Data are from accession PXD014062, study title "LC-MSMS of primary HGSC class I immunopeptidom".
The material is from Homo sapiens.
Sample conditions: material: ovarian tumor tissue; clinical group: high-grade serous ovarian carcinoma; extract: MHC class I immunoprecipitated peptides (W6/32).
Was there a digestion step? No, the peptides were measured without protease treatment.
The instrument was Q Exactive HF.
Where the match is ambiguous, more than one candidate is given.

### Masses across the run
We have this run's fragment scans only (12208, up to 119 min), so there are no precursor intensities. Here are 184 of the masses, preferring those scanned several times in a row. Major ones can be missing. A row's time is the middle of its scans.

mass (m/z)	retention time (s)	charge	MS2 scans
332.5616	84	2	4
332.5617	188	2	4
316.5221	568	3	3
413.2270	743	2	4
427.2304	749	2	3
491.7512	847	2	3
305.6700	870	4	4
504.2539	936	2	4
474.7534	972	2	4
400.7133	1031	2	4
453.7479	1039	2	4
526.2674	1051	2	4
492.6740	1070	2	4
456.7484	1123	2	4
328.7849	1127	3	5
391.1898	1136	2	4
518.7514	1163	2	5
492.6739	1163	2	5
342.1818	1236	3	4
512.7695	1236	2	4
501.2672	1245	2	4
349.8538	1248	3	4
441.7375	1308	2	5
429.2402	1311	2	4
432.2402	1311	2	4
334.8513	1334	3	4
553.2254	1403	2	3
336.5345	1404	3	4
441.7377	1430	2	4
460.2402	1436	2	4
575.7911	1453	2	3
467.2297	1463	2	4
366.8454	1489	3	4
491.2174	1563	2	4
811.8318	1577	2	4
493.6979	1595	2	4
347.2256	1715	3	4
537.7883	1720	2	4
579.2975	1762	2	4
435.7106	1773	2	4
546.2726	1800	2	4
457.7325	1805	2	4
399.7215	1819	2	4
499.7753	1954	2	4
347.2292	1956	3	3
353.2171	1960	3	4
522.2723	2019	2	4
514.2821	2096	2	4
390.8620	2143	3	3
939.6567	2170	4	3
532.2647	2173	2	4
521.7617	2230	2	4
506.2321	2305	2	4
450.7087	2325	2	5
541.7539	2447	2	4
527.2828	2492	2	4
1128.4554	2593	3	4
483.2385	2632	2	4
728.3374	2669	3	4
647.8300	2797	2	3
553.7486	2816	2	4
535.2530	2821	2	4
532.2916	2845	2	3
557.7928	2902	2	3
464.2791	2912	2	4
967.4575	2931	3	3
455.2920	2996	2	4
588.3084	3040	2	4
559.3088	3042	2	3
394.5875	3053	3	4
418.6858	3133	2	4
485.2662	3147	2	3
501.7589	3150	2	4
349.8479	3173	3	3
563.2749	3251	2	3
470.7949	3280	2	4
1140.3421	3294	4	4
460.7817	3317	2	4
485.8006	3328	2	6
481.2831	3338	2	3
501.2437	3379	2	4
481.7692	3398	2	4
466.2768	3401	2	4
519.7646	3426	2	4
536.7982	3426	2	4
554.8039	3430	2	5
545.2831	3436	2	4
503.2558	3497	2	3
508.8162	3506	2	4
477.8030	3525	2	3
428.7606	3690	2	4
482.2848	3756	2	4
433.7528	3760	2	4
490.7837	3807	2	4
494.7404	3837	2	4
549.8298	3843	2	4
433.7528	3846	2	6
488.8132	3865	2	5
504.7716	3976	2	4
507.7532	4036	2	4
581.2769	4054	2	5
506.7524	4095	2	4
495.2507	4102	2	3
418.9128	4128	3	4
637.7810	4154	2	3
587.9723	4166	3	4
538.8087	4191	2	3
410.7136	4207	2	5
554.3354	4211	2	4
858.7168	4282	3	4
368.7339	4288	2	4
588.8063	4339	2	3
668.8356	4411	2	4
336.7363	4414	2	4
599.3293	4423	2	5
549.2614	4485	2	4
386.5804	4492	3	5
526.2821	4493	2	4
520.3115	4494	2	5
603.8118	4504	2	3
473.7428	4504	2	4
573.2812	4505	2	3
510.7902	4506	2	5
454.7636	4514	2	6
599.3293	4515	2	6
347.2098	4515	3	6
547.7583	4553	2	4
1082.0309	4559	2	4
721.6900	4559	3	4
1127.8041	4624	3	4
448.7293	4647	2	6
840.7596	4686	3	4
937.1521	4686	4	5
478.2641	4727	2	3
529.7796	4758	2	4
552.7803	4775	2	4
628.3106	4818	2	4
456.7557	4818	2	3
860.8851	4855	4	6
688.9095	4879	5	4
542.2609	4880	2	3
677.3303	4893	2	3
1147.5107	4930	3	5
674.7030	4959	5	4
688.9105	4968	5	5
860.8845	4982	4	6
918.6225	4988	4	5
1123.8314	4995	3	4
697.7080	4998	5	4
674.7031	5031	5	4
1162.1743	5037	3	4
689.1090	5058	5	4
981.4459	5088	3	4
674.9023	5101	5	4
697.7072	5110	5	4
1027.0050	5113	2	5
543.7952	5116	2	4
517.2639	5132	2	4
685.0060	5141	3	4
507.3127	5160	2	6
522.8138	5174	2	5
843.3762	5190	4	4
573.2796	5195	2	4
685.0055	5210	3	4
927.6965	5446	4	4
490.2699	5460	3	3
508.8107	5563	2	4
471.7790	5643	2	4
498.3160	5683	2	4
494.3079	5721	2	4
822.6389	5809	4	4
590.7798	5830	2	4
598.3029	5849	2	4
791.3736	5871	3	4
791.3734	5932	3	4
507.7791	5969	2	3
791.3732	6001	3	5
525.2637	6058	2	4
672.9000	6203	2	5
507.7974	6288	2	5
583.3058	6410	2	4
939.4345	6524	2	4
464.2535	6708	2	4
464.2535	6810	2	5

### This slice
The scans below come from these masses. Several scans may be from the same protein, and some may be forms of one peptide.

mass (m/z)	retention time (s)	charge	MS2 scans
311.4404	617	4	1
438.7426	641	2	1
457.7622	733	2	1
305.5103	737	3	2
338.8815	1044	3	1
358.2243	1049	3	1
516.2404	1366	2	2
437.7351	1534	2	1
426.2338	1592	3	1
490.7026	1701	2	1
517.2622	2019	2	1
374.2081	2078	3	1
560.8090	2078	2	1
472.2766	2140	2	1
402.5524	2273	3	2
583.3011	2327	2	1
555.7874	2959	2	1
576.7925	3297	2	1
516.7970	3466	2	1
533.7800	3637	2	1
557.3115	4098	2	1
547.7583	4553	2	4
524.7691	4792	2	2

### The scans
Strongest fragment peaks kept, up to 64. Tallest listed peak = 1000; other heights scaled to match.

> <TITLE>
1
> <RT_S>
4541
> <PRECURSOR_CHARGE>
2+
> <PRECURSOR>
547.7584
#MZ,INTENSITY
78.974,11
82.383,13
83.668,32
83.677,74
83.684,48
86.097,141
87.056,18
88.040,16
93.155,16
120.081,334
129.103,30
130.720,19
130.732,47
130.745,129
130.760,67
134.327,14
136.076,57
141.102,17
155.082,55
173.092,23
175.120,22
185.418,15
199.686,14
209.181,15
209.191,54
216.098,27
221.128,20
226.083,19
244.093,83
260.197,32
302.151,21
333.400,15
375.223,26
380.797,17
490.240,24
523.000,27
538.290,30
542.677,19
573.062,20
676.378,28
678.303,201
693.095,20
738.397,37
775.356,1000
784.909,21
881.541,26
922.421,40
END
Putative peptide: ATFPGMWER, almost certain
Marked peaks: [(775.356, "y(6)"), (120.081, "imm F"), (678.303, "y(5)"), (155.082, "b(2)-H2O"), (922.421, "y(7)"), (490.240, "y(3)"), (173.092, "b(2)"), (175.120, "y(1)"), (302.151, "b(3)-H2O")]

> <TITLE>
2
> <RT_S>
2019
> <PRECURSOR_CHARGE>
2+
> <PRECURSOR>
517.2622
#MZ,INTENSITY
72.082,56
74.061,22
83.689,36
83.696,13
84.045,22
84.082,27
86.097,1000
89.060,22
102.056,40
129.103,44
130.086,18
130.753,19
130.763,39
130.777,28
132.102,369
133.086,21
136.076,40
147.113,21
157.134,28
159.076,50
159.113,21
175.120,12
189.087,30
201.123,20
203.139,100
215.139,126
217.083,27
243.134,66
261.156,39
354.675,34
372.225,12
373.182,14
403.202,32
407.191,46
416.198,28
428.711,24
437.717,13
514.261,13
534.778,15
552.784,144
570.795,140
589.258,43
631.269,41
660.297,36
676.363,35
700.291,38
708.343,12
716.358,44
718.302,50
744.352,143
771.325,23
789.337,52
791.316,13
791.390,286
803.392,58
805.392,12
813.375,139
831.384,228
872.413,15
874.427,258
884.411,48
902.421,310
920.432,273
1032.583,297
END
Putative peptide: IEDRTESAL, almost certain
Marked peaks: [(86.097, "imm L/I"), (132.102, "y(1)"), (902.421, "b(8)"), (791.390, "y(7)"), (920.432, "y(8)"), (874.427, "a(8)"), (831.384, "b(7)"), (744.352, "b(6)"), (813.375, "b(7)-H2O"), (215.139, "a(2)"), (203.139, "y(2)"), (243.134, "b(2)"), (803.392, "a(7)"), (159.076, "SA internal"), (884.411, "b(8)-H2O"), (407.191, "b(7)-H2O++"), (716.358, "a(6)"), (102.056, "imm E"), (676.363, "y(6)"), (189.087, "ES-CO internal"), (416.198, "b(7)++"), (217.083, "ES internal"), (84.045, "imm E-H2O"), (74.061, "imm T"), (373.182, "DRT internal"), (514.261, "b(4)")]

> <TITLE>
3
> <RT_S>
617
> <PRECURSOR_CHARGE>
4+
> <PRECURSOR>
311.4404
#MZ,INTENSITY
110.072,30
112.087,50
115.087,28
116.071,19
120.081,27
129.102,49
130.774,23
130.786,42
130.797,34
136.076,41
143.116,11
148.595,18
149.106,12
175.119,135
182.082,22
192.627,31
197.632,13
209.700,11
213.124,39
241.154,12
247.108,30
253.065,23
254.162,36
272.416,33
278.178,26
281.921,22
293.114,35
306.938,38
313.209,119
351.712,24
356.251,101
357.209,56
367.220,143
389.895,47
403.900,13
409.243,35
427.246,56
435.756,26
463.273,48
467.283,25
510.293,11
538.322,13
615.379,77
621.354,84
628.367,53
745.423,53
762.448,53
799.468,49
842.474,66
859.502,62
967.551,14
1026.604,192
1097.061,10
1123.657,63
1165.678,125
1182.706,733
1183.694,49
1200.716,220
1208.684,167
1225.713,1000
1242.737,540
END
Putative peptide: RRAPFAGRRR, almost certain
Marked peaks: [(1242.737, "prec"), (367.220, "b(3)-NH3"), (175.119, "y(1)"), (313.209, "b(2)"), (356.251, "a(3)"), (615.379, "y(5)"), (842.474, "y(7)-NH3"), (859.502, "y(7)"), (762.448, "y(6)"), (628.367, "b(5)"), (745.423, "y(6)-NH3"), (112.087, "imm R-NH3"), (306.938, "prec-H2O++++"), (272.416, "y(9)++++"), (192.627, "b(3)++"), (120.081, "imm F"), (148.595, "b(2)-NH3++"), (241.154, "b(4)++")]

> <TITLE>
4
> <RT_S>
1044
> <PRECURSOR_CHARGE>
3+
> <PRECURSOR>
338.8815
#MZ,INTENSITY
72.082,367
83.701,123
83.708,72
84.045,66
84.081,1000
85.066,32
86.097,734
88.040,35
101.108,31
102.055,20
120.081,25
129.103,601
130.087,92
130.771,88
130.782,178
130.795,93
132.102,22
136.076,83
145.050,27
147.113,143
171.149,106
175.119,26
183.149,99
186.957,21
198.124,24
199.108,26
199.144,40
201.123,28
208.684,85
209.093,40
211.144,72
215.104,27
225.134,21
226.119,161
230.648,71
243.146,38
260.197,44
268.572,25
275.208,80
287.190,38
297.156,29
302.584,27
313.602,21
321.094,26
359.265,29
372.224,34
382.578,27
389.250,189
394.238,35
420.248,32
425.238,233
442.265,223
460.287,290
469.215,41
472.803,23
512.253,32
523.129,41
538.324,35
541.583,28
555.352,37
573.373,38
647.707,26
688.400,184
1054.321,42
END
Putative peptide: KVVDLANKK, almost certain
Marked peaks: [(84.081, "imm K-NH3"), (86.097, "imm L/I"), (129.103, "y(1)-H2O"), (72.082, "imm V"), (460.287, "y(4)"), (425.238, "b(4)-NH3"), (442.265, "b(4)"), (389.250, "y(3)"), (688.400, "y(6)"), (147.113, "y(1)"), (171.149, "VV-CO internal"), (130.087, "y(1)-NH3"), (275.208, "y(2)"), (211.144, "b(2)-NH3"), (230.648, "y(4)++"), (199.144, "VV internal"), (243.146, "NK internal"), (573.373, "y(5)"), (287.190, "y(5)++"), (555.352, "b(5)"), (394.238, "y(7)++"), (88.040, "imm D"), (538.324, "b(5)-NH3"), (372.224, "y(3)-NH3"), (101.108, "a(1)"), (215.104, "VD internal")]

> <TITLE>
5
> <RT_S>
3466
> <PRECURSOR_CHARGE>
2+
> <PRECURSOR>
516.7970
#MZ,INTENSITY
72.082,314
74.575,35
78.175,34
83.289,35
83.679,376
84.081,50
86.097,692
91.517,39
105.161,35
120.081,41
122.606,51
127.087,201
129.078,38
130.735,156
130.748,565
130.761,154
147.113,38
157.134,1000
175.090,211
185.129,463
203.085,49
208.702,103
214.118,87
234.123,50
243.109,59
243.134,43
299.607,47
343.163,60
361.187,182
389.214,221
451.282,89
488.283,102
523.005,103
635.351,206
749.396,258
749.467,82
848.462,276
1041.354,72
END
Putative peptide: AIVNFVNQK, almost certain
Marked peaks: [(157.134, "a(2)"), (86.097, "imm L/I"), (185.129, "b(2)"), (72.082, "imm V"), (848.462, "y(7)"), (749.396, "y(6)"), (389.214, "y(3)"), (635.351, "y(5)"), (361.187, "VNF internal"), (488.283, "y(4)"), (214.118, "VN internal"), (243.109, "NQ internal"), (84.081, "imm K-NH3"), (120.081, "imm F"), (147.113, "y(1)")]

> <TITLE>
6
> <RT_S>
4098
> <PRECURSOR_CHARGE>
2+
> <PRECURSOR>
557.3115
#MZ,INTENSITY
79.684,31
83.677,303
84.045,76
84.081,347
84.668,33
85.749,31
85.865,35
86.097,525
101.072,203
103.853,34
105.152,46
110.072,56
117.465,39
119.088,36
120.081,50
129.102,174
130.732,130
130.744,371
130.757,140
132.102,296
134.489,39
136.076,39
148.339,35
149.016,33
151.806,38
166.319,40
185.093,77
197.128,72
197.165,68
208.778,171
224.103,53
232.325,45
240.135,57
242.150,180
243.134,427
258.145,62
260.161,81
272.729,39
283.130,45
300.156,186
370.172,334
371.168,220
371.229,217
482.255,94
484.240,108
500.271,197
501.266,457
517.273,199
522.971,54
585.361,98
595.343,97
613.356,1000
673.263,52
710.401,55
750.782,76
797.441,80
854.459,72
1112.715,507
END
Putative peptide: KEIELPSGQL, almost certain
Marked peaks: [(613.356, "b(5)"), (86.097, "imm L/I"), (501.266, "y(5)"), (243.134, "y(2)-NH3"), (84.081, "imm K-NH3"), (370.172, "PSGQ internal"), (132.102, "y(1)"), (371.229, "b(3)"), (101.072, "imm Q"), (500.271, "b(4)"), (300.156, "y(3)-NH3"), (242.150, "y(2)-H2O"), (484.240, "y(5)-NH3"), (585.361, "a(5)"), (595.343, "b(5)-H2O"), (260.161, "y(2)"), (797.441, "b(7)"), (185.093, "PS internal"), (84.045, "imm E-H2O"), (854.459, "b(8)"), (258.145, "b(2)"), (240.135, "b(2)-H2O"), (710.401, "b(6)")]

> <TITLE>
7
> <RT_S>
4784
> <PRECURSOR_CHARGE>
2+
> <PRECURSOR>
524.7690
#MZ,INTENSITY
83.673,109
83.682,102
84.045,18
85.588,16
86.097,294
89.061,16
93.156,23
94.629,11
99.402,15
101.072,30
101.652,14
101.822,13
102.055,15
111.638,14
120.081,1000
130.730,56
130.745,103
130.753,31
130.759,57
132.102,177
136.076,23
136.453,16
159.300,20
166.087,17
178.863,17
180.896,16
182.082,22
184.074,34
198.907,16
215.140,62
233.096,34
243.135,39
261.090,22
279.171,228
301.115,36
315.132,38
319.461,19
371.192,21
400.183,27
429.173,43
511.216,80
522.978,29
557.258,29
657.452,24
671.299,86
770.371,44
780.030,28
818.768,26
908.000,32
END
Putative peptide: LEQGENVFL, almost certain
Marked peaks: [(120.081, "imm F"), (86.097, "imm L/I"), (279.171, "y(2)"), (132.102, "y(1)"), (671.299, "b(6)"), (215.140, "a(2)"), (770.371, "b(7)"), (429.173, "QGEN internal"), (243.135, "b(2)"), (315.132, "EQG internal"), (301.115, "GEN internal"), (101.072, "imm Q"), (557.258, "b(5)"), (400.183, "GENV internal"), (371.192, "b(3)"), (84.045, "imm E-H2O"), (102.055, "imm E")]

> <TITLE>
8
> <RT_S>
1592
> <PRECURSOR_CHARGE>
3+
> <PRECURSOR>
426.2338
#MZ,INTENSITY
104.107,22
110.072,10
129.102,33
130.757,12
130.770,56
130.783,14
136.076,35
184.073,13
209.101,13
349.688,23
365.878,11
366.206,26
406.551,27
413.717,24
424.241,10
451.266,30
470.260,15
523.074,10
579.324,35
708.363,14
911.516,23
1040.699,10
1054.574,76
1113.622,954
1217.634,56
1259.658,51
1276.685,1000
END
Putative peptide: RRQQEQLRY, highly likely
Marked peaks: [(1276.685, "prec"), (579.324, "y(4)"), (136.076, "imm Y"), (451.266, "y(3)"), (413.717, "b(6)++"), (349.688, "b(5)++"), (470.260, "b(7)++"), (708.363, "y(5)"), (424.241, "b(3)-NH3")]

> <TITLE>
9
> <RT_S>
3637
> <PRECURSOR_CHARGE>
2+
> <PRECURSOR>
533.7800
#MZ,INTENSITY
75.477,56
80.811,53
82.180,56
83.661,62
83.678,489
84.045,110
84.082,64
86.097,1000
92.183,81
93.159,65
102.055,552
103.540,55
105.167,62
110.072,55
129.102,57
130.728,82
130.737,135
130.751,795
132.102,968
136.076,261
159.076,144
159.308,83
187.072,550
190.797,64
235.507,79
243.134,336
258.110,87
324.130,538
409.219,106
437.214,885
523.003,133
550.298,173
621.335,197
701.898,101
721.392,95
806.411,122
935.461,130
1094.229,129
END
Putative peptide: GEHIIAGAGEL, almost certain
Marked peaks: [(86.097, "imm L/I"), (132.102, "y(1)"), (437.214, "b(4)"), (102.055, "imm E"), (187.072, "b(2)"), (324.130, "b(3)"), (243.134, "y(2)-H2O"), (621.335, "b(6)"), (550.298, "b(5)"), (159.076, "a(2)"), (935.461, "b(10)"), (806.411, "b(9)"), (84.045, "imm E-H2O"), (409.219, "a(4)"), (258.110, "AGE internal"), (110.072, "imm H")]

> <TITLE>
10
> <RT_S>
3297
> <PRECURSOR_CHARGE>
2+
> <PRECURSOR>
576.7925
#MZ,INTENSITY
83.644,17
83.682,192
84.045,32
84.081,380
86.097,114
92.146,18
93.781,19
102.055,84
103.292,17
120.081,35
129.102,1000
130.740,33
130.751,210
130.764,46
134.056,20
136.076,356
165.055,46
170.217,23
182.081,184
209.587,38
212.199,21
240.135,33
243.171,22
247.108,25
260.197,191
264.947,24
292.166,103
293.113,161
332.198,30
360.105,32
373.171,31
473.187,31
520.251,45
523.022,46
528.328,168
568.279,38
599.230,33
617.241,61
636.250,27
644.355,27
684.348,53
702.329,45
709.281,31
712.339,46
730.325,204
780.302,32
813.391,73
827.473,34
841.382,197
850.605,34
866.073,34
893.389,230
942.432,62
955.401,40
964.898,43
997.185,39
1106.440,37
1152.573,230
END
Putative peptide: KEDEDIYKL, almost certain
Marked peaks: [(84.081, "imm K-NH3"), (136.076, "imm Y"), (893.389, "b(7)"), (1152.573, "prec"), (730.325, "b(6)"), (260.197, "y(2)"), (86.097, "imm L/I"), (102.055, "imm E"), (617.241, "b(5)"), (702.329, "a(6)"), (568.279, "prec-NH3++"), (240.135, "b(2)-H2O"), (599.230, "b(5)-H2O"), (360.105, "DED internal"), (84.045, "imm E-H2O"), (373.171, "b(3)"), (473.187, "DEDI internal"), (243.171, "y(2)-NH3")]

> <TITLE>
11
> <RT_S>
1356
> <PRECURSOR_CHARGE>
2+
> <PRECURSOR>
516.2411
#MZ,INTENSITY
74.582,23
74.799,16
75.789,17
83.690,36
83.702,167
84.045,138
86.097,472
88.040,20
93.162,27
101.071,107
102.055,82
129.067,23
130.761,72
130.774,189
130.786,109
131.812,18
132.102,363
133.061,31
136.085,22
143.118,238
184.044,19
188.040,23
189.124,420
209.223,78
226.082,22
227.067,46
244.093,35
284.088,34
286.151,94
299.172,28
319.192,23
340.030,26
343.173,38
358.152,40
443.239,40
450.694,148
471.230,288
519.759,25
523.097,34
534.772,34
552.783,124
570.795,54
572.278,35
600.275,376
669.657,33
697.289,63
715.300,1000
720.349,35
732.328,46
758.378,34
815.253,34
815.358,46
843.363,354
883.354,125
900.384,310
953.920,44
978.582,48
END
Putative peptide: REGQEDQGL, almost certain
Marked peaks: [(715.300, "b(6)"), (86.097, "imm L/I"), (189.124, "y(2)"), (600.275, "b(5)"), (132.102, "y(1)"), (843.363, "b(7)"), (900.384, "b(8)"), (471.230, "b(4)"), (450.694, "b(8)++"), (84.045, "imm E-H2O"), (883.354, "b(8)-NH3"), (101.071, "imm Q"), (286.151, "b(2)"), (102.055, "imm E"), (697.289, "b(6)-H2O"), (443.239, "a(4)"), (358.152, "b(6)++"), (343.173, "b(3)"), (244.093, "DQ internal"), (572.278, "a(5)"), (299.172, "y(3)-H2O"), (88.040, "imm D")]

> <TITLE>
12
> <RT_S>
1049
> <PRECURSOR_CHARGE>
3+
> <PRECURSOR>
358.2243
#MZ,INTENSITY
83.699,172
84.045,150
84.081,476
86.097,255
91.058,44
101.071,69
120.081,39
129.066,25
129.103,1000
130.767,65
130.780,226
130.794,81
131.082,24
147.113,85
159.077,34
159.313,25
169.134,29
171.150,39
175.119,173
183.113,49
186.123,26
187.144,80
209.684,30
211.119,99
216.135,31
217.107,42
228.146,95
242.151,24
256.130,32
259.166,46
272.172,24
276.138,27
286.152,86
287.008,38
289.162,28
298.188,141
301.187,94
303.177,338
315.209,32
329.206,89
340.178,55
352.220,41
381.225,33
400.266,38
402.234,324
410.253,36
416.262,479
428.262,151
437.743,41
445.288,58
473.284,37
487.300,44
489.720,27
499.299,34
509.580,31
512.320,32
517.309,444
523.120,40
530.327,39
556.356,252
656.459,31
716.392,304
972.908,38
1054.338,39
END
Putative peptide: ARISKTLQR, almost certain
Marked peaks: [(416.262, "y(3)"), (84.081, "imm K-NH3"), (517.309, "y(4)"), (303.177, "y(2)"), (86.097, "imm L/I"), (556.356, "b(5)"), (175.119, "y(1)"), (428.262, "b(4)"), (84.045, "imm Q-NH3"), (211.119, "b(2)-NH3"), (228.146, "b(2)"), (329.206, "b(6)++"), (286.152, "y(2)-NH3"), (101.071, "imm Q"), (352.220, "prec-H2O+++"), (400.266, "a(4)"), (410.253, "b(4)-H2O"), (499.299, "y(4)-H2O")]

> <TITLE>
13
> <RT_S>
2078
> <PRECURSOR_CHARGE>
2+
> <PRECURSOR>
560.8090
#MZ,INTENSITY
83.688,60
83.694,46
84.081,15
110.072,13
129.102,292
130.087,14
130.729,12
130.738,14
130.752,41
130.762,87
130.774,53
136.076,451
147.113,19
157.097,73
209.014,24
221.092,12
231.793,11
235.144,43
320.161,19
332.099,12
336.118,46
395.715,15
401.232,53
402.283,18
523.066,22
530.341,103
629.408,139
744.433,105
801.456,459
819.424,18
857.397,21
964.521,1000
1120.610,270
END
Putative peptide: GVYGDVQRVK, almost certain
Marked peaks: [(964.521, "y(8)"), (801.456, "y(7)"), (136.076, "imm Y"), (129.102, "a(2)"), (1120.610, "prec"), (629.408, "y(5)"), (744.433, "y(6)"), (530.341, "y(4)"), (157.097, "b(2)"), (401.232, "y(7)++"), (336.118, "YGD internal"), (320.161, "b(3)"), (147.113, "y(1)"), (402.283, "y(3)"), (84.081, "imm K-NH3"), (130.087, "y(1)-NH3"), (221.092, "YG internal")]

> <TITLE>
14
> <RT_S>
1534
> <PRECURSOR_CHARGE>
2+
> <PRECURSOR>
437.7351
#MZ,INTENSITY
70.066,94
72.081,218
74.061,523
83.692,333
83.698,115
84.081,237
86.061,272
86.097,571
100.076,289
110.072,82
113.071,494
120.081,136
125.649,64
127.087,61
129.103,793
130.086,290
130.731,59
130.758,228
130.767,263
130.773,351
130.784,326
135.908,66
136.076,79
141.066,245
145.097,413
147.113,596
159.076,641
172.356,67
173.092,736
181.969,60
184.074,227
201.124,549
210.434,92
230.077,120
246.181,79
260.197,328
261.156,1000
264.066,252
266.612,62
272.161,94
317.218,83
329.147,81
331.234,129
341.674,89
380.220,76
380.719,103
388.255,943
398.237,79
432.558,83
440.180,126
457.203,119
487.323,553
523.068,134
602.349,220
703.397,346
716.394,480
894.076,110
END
Putative peptide: GTNDVGALK, almost certain
Marked peaks: [(388.255, "y(4)"), (129.103, "y(1)-H2O"), (159.076, "b(2)"), (147.113, "y(1)"), (86.097, "imm L/I"), (487.323, "y(5)"), (74.061, "imm T"), (716.394, "y(7)"), (260.197, "y(2)"), (130.086, "y(1)-NH3"), (141.066, "b(2)-H2O"), (84.081, "imm K-NH3"), (602.349, "y(6)"), (72.081, "imm V"), (331.234, "y(3)"), (329.147, "NDV internal")]

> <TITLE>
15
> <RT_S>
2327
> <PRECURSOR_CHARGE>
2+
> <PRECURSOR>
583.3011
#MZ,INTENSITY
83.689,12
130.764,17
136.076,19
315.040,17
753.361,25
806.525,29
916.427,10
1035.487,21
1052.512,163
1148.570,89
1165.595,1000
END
Putative peptide: REERAQYTL, about even
Marked peaks: [(1165.595, "prec"), (753.361, "b(6)-NH3"), (136.076, "imm Y"), (916.427, "b(7)-NH3")]

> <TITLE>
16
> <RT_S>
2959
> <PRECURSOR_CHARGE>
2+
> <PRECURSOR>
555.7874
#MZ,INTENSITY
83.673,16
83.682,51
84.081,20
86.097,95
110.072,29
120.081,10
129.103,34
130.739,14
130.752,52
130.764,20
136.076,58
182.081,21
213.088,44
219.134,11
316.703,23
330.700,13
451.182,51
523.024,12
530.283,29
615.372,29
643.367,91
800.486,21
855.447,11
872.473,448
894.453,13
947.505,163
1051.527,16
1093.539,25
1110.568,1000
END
Putative peptide: RRAYLPDGY, highly likely
Marked peaks: [(1110.568, "prec"), (872.473, "b(7)"), (86.097, "imm L/I"), (643.367, "b(5)-NH3"), (136.076, "imm Y"), (451.182, "y(4)"), (530.283, "b(4)-NH3"), (182.081, "y(1)"), (330.700, "b(5)++"), (855.447, "b(7)-NH3")]

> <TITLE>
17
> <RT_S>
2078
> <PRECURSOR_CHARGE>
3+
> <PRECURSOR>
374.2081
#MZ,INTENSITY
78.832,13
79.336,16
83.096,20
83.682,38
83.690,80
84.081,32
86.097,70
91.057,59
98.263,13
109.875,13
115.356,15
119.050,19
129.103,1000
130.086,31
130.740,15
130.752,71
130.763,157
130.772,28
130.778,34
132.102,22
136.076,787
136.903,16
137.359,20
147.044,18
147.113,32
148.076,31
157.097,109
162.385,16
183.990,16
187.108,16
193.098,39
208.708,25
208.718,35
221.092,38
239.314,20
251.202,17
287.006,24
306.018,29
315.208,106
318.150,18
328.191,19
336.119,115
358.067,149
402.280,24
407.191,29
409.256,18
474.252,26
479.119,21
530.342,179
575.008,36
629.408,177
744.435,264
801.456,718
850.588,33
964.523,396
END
The same neutral mass as scan 13, at another charge and at about the same time. Recurring here: scan 13's b(2), y(1), y(3), y(4), y(5), y(6), y(7) and y(8).
Putative peptide: GVYGDVQRVK, almost certain
Marked peaks: [(129.103, "a(2)"), (136.076, "imm Y"), (801.456, "y(7)"), (964.523, "y(8)"), (744.435, "y(6)"), (530.342, "y(4)"), (629.408, "y(5)"), (336.119, "YGD internal"), (157.097, "b(2)"), (315.208, "y(5)++"), (193.098, "YG-CO internal"), (221.092, "YG internal"), (147.113, "y(1)"), (84.081, "imm K-NH3"), (130.086, "y(1)-NH3"), (474.252, "y(8)-NH3++"), (402.280, "y(3)")]

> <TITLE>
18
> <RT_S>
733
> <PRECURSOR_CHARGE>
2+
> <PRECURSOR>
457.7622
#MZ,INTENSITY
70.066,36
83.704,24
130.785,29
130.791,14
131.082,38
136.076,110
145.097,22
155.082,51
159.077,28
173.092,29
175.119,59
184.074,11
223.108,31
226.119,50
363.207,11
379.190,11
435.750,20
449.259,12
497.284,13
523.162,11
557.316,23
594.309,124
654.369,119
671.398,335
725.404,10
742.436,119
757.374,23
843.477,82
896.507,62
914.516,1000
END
Putative peptide: ATAPSGVRR, almost certain
Marked peaks: [(914.516, "prec"), (671.398, "y(6)"), (742.436, "y(7)"), (654.369, "y(6)-NH3"), (843.477, "y(8)"), (175.119, "y(1)"), (155.082, "b(2)-H2O"), (226.119, "b(3)-H2O"), (70.066, "imm P"), (173.092, "b(2)"), (557.316, "y(5)-NH3"), (145.097, "a(2)"), (497.284, "PSGVR internal"), (363.207, "y(7)-NH3++"), (725.404, "y(7)-NH3")]

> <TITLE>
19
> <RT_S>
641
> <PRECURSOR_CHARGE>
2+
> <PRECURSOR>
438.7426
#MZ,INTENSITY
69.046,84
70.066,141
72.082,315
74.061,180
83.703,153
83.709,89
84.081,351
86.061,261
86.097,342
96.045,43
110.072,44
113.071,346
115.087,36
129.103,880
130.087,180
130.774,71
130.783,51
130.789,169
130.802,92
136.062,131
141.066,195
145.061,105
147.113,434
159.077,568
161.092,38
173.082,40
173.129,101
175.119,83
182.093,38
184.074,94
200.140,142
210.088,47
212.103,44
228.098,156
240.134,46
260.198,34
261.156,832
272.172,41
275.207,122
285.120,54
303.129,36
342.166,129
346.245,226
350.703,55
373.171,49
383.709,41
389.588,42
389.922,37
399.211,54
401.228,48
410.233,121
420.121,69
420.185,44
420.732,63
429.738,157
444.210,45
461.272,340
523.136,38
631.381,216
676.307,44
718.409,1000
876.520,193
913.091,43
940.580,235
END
Putative peptide: GTSGIDAKK, almost certain
Marked peaks: [(718.409, "y(7)"), (129.103, "y(1)-H2O"), (159.077, "b(2)"), (147.113, "y(1)"), (84.081, "imm K-NH3"), (86.097, "imm L/I"), (461.272, "y(4)"), (346.245, "y(3)"), (631.381, "y(6)"), (141.066, "b(2)-H2O"), (130.087, "y(1)-NH3"), (74.061, "imm T"), (429.738, "prec-H2O++"), (228.098, "b(3)-H2O"), (200.140, "AK internal"), (275.207, "y(2)"), (410.233, "y(8)++"), (145.061, "SG internal"), (350.703, "y(7)-H2O++"), (285.120, "b(4)-H2O"), (373.171, "SGID internal"), (401.228, "y(8)-H2O++"), (303.129, "b(4)")]

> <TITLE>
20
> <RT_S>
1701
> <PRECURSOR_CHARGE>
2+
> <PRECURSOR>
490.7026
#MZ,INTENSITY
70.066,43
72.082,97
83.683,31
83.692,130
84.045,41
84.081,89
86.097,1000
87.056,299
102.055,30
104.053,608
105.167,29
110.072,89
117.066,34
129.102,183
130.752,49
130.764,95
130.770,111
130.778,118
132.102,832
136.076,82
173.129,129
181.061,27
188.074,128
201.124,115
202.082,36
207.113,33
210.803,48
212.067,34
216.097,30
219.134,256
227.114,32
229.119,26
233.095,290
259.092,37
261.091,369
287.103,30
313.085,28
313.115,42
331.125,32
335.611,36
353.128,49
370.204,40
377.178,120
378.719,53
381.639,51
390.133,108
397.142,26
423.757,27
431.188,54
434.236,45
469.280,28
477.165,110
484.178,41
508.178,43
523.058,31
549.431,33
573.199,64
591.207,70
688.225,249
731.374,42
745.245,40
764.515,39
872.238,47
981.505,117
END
Putative peptide: MEESNNGSL, almost certain
Marked peaks: [(86.097, "imm L/I"), (132.102, "y(1)"), (104.053, "imm M"), (261.091, "b(2)"), (87.056, "imm N"), (233.095, "a(2)"), (219.134, "y(2)"), (688.225, "b(6)-NH3"), (201.124, "y(2)-H2O"), (477.165, "b(4)"), (390.133, "b(3)"), (591.207, "b(5)"), (573.199, "b(5)-H2O"), (313.115, "ESN-H2O internal"), (84.045, "imm E-H2O"), (745.245, "b(7)-NH3"), (259.092, "EE internal"), (202.082, "SN internal"), (331.125, "ESN internal"), (102.055, "imm E")]

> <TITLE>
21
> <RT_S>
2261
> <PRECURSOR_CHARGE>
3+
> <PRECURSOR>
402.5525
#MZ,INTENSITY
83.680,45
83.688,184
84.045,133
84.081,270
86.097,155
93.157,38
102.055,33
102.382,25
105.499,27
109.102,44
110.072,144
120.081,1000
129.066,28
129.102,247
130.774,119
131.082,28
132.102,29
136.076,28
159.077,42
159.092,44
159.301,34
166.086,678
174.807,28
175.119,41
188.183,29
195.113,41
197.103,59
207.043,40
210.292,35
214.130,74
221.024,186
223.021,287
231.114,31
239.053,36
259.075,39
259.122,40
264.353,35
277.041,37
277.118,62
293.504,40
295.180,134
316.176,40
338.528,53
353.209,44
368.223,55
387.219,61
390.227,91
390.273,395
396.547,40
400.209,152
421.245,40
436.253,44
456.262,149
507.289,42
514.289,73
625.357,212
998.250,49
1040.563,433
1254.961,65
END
Putative peptide: GRWPKKSAEF, highly likely
Marked peaks: [(120.081, "imm F"), (166.086, "y(1)"), (1040.563, "b(9)"), (84.081, "imm K-NH3"), (625.357, "b(5)"), (400.209, "b(3)"), (456.262, "b(8)++"), (84.045, "imm E-H2O"), (214.130, "b(2)"), (277.118, "y(2)-H2O"), (197.103, "b(2)-NH3"), (368.223, "b(6)-H2O++"), (159.092, "imm W"), (159.077, "SA internal"), (396.547, "prec-H2O+++"), (102.055, "imm E"), (131.082, "SA-CO internal")]

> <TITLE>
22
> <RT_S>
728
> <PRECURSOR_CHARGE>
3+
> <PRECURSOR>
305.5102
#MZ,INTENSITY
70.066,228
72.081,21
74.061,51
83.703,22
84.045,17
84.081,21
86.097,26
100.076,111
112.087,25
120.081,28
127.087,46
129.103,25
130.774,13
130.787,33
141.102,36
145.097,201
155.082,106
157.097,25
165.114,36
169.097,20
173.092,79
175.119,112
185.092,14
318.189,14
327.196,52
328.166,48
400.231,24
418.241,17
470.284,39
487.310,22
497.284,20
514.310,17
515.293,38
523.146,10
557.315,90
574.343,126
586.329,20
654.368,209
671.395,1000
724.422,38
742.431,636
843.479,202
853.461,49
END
The same neutral mass as scan 18, in a different charge state and at about the same time. Recurring here: that scan's b(2), y(1), y(6), y(7) and y(8).
Putative peptide: ATAPSGVRR, almost certain
Marked peaks: [(671.395, "y(6)"), (742.431, "y(7)"), (70.066, "imm P"), (654.368, "y(6)-NH3"), (843.479, "y(8)"), (145.097, "a(2)"), (574.343, "y(5)"), (175.119, "y(1)"), (155.082, "b(2)-H2O"), (557.315, "y(5)-NH3"), (173.092, "b(2)"), (327.196, "y(6)-H2O++"), (74.061, "imm T"), (470.284, "y(4)-NH3"), (724.422, "y(7)-H2O"), (141.102, "AP-CO internal"), (129.103, "GV-CO internal"), (112.087, "imm R-NH3"), (157.097, "GV internal"), (400.231, "SGVR internal"), (487.310, "y(4)"), (72.081, "imm V"), (497.284, "PSGVR internal"), (169.097, "AP internal"), (185.092, "PS internal")]

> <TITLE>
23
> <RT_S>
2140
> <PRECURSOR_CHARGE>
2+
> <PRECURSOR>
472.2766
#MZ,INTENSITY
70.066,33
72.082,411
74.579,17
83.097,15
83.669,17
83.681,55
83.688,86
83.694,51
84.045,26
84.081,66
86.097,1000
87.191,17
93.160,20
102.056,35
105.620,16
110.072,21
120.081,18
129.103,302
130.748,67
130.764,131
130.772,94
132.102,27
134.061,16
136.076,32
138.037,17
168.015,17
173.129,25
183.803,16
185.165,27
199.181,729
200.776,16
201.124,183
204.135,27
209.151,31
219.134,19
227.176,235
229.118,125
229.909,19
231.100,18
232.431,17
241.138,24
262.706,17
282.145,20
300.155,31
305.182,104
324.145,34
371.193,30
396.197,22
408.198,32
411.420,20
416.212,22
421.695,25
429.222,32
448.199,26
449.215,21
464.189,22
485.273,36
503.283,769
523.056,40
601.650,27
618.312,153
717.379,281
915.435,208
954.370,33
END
Putative peptide: IIVDPTTGK, almost certain
Marked peaks: [(86.097, "imm L/I"), (503.283, "y(5)"), (199.181, "a(2)"), (72.082, "imm V"), (129.103, "y(1)-H2O"), (717.379, "y(7)"), (227.176, "b(2)"), (618.312, "y(6)"), (305.182, "y(3)"), (84.081, "imm K-NH3"), (485.273, "y(5)-H2O"), (70.066, "imm P"), (300.155, "PTT internal"), (204.135, "y(2)"), (282.145, "PTT-H2O internal")]

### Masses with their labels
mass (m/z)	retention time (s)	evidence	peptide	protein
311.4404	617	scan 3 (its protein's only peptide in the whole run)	RRAPFAGRRR	EXOSC6 (rests on one peptide)
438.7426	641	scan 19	GTSGIDAKK	ATP6V1B2
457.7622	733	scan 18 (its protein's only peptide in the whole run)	ATAPSGVRR	VASH1 (rests on one peptide)
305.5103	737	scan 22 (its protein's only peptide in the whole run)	ATAPSGVRR	VASH1 (rests on one peptide)
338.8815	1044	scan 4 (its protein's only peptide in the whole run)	KVVDLANKK	ESRP1 (rests on one peptide)
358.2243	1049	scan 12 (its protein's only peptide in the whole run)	ARISKTLQR	PRPF31 (rests on one peptide)
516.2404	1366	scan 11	REGQEDQGL	PTBP1 (or a close relative)
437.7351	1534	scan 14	GTNDVGALK	ATP13A1
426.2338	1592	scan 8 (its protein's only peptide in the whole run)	RRQQEQLRY	SAFB2 (rests on one peptide)
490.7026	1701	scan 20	MEESNNGSL	STAT3
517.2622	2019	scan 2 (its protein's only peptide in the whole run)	IEDRTESAL	SEC24A (rests on one peptide)
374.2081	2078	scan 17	GVYGDVQRVK	PTBP1 (or a close relative)
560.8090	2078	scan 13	GVYGDVQRVK	PTBP1 (or a close relative)
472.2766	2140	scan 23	IIVDPTTGK	PLK2
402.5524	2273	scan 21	GRWPKKSAEF	RPL17
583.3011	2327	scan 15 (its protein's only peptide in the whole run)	REERAQYTL (uncertain)	CDH11 (or a close relative), if the peptide is right (rests on one peptide)
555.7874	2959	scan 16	RRAYLPDGY	CGGBP1
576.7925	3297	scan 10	KEDEDIYKL	PLK2
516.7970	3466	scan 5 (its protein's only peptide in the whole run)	AIVNFVNQK	PARVG (rests on one peptide)
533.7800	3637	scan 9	GEHIIAGAGEL	EEF2
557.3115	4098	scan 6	KEIELPSGQL	NAT10
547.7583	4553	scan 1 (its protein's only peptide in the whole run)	ATFPGMWER	KYAT3 (rests on one peptide)
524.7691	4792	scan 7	LEQGENVFL	C1QB

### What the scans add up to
- Scans 10 and 23: 2 peptides of Serine/threonine-protein kinase PLK2 (PLK2, Q9NYY3). These scans cover residues 72-80 and 390-398 of its 685 residues.
- Scans 11, 13 and 17: 2 peptides of Polypyrimidine tract-binding protein 1 (PTBP1, P26599). These scans cover residues 385-394 and 444-452 of its 557 residues. Each could also come from a close relative.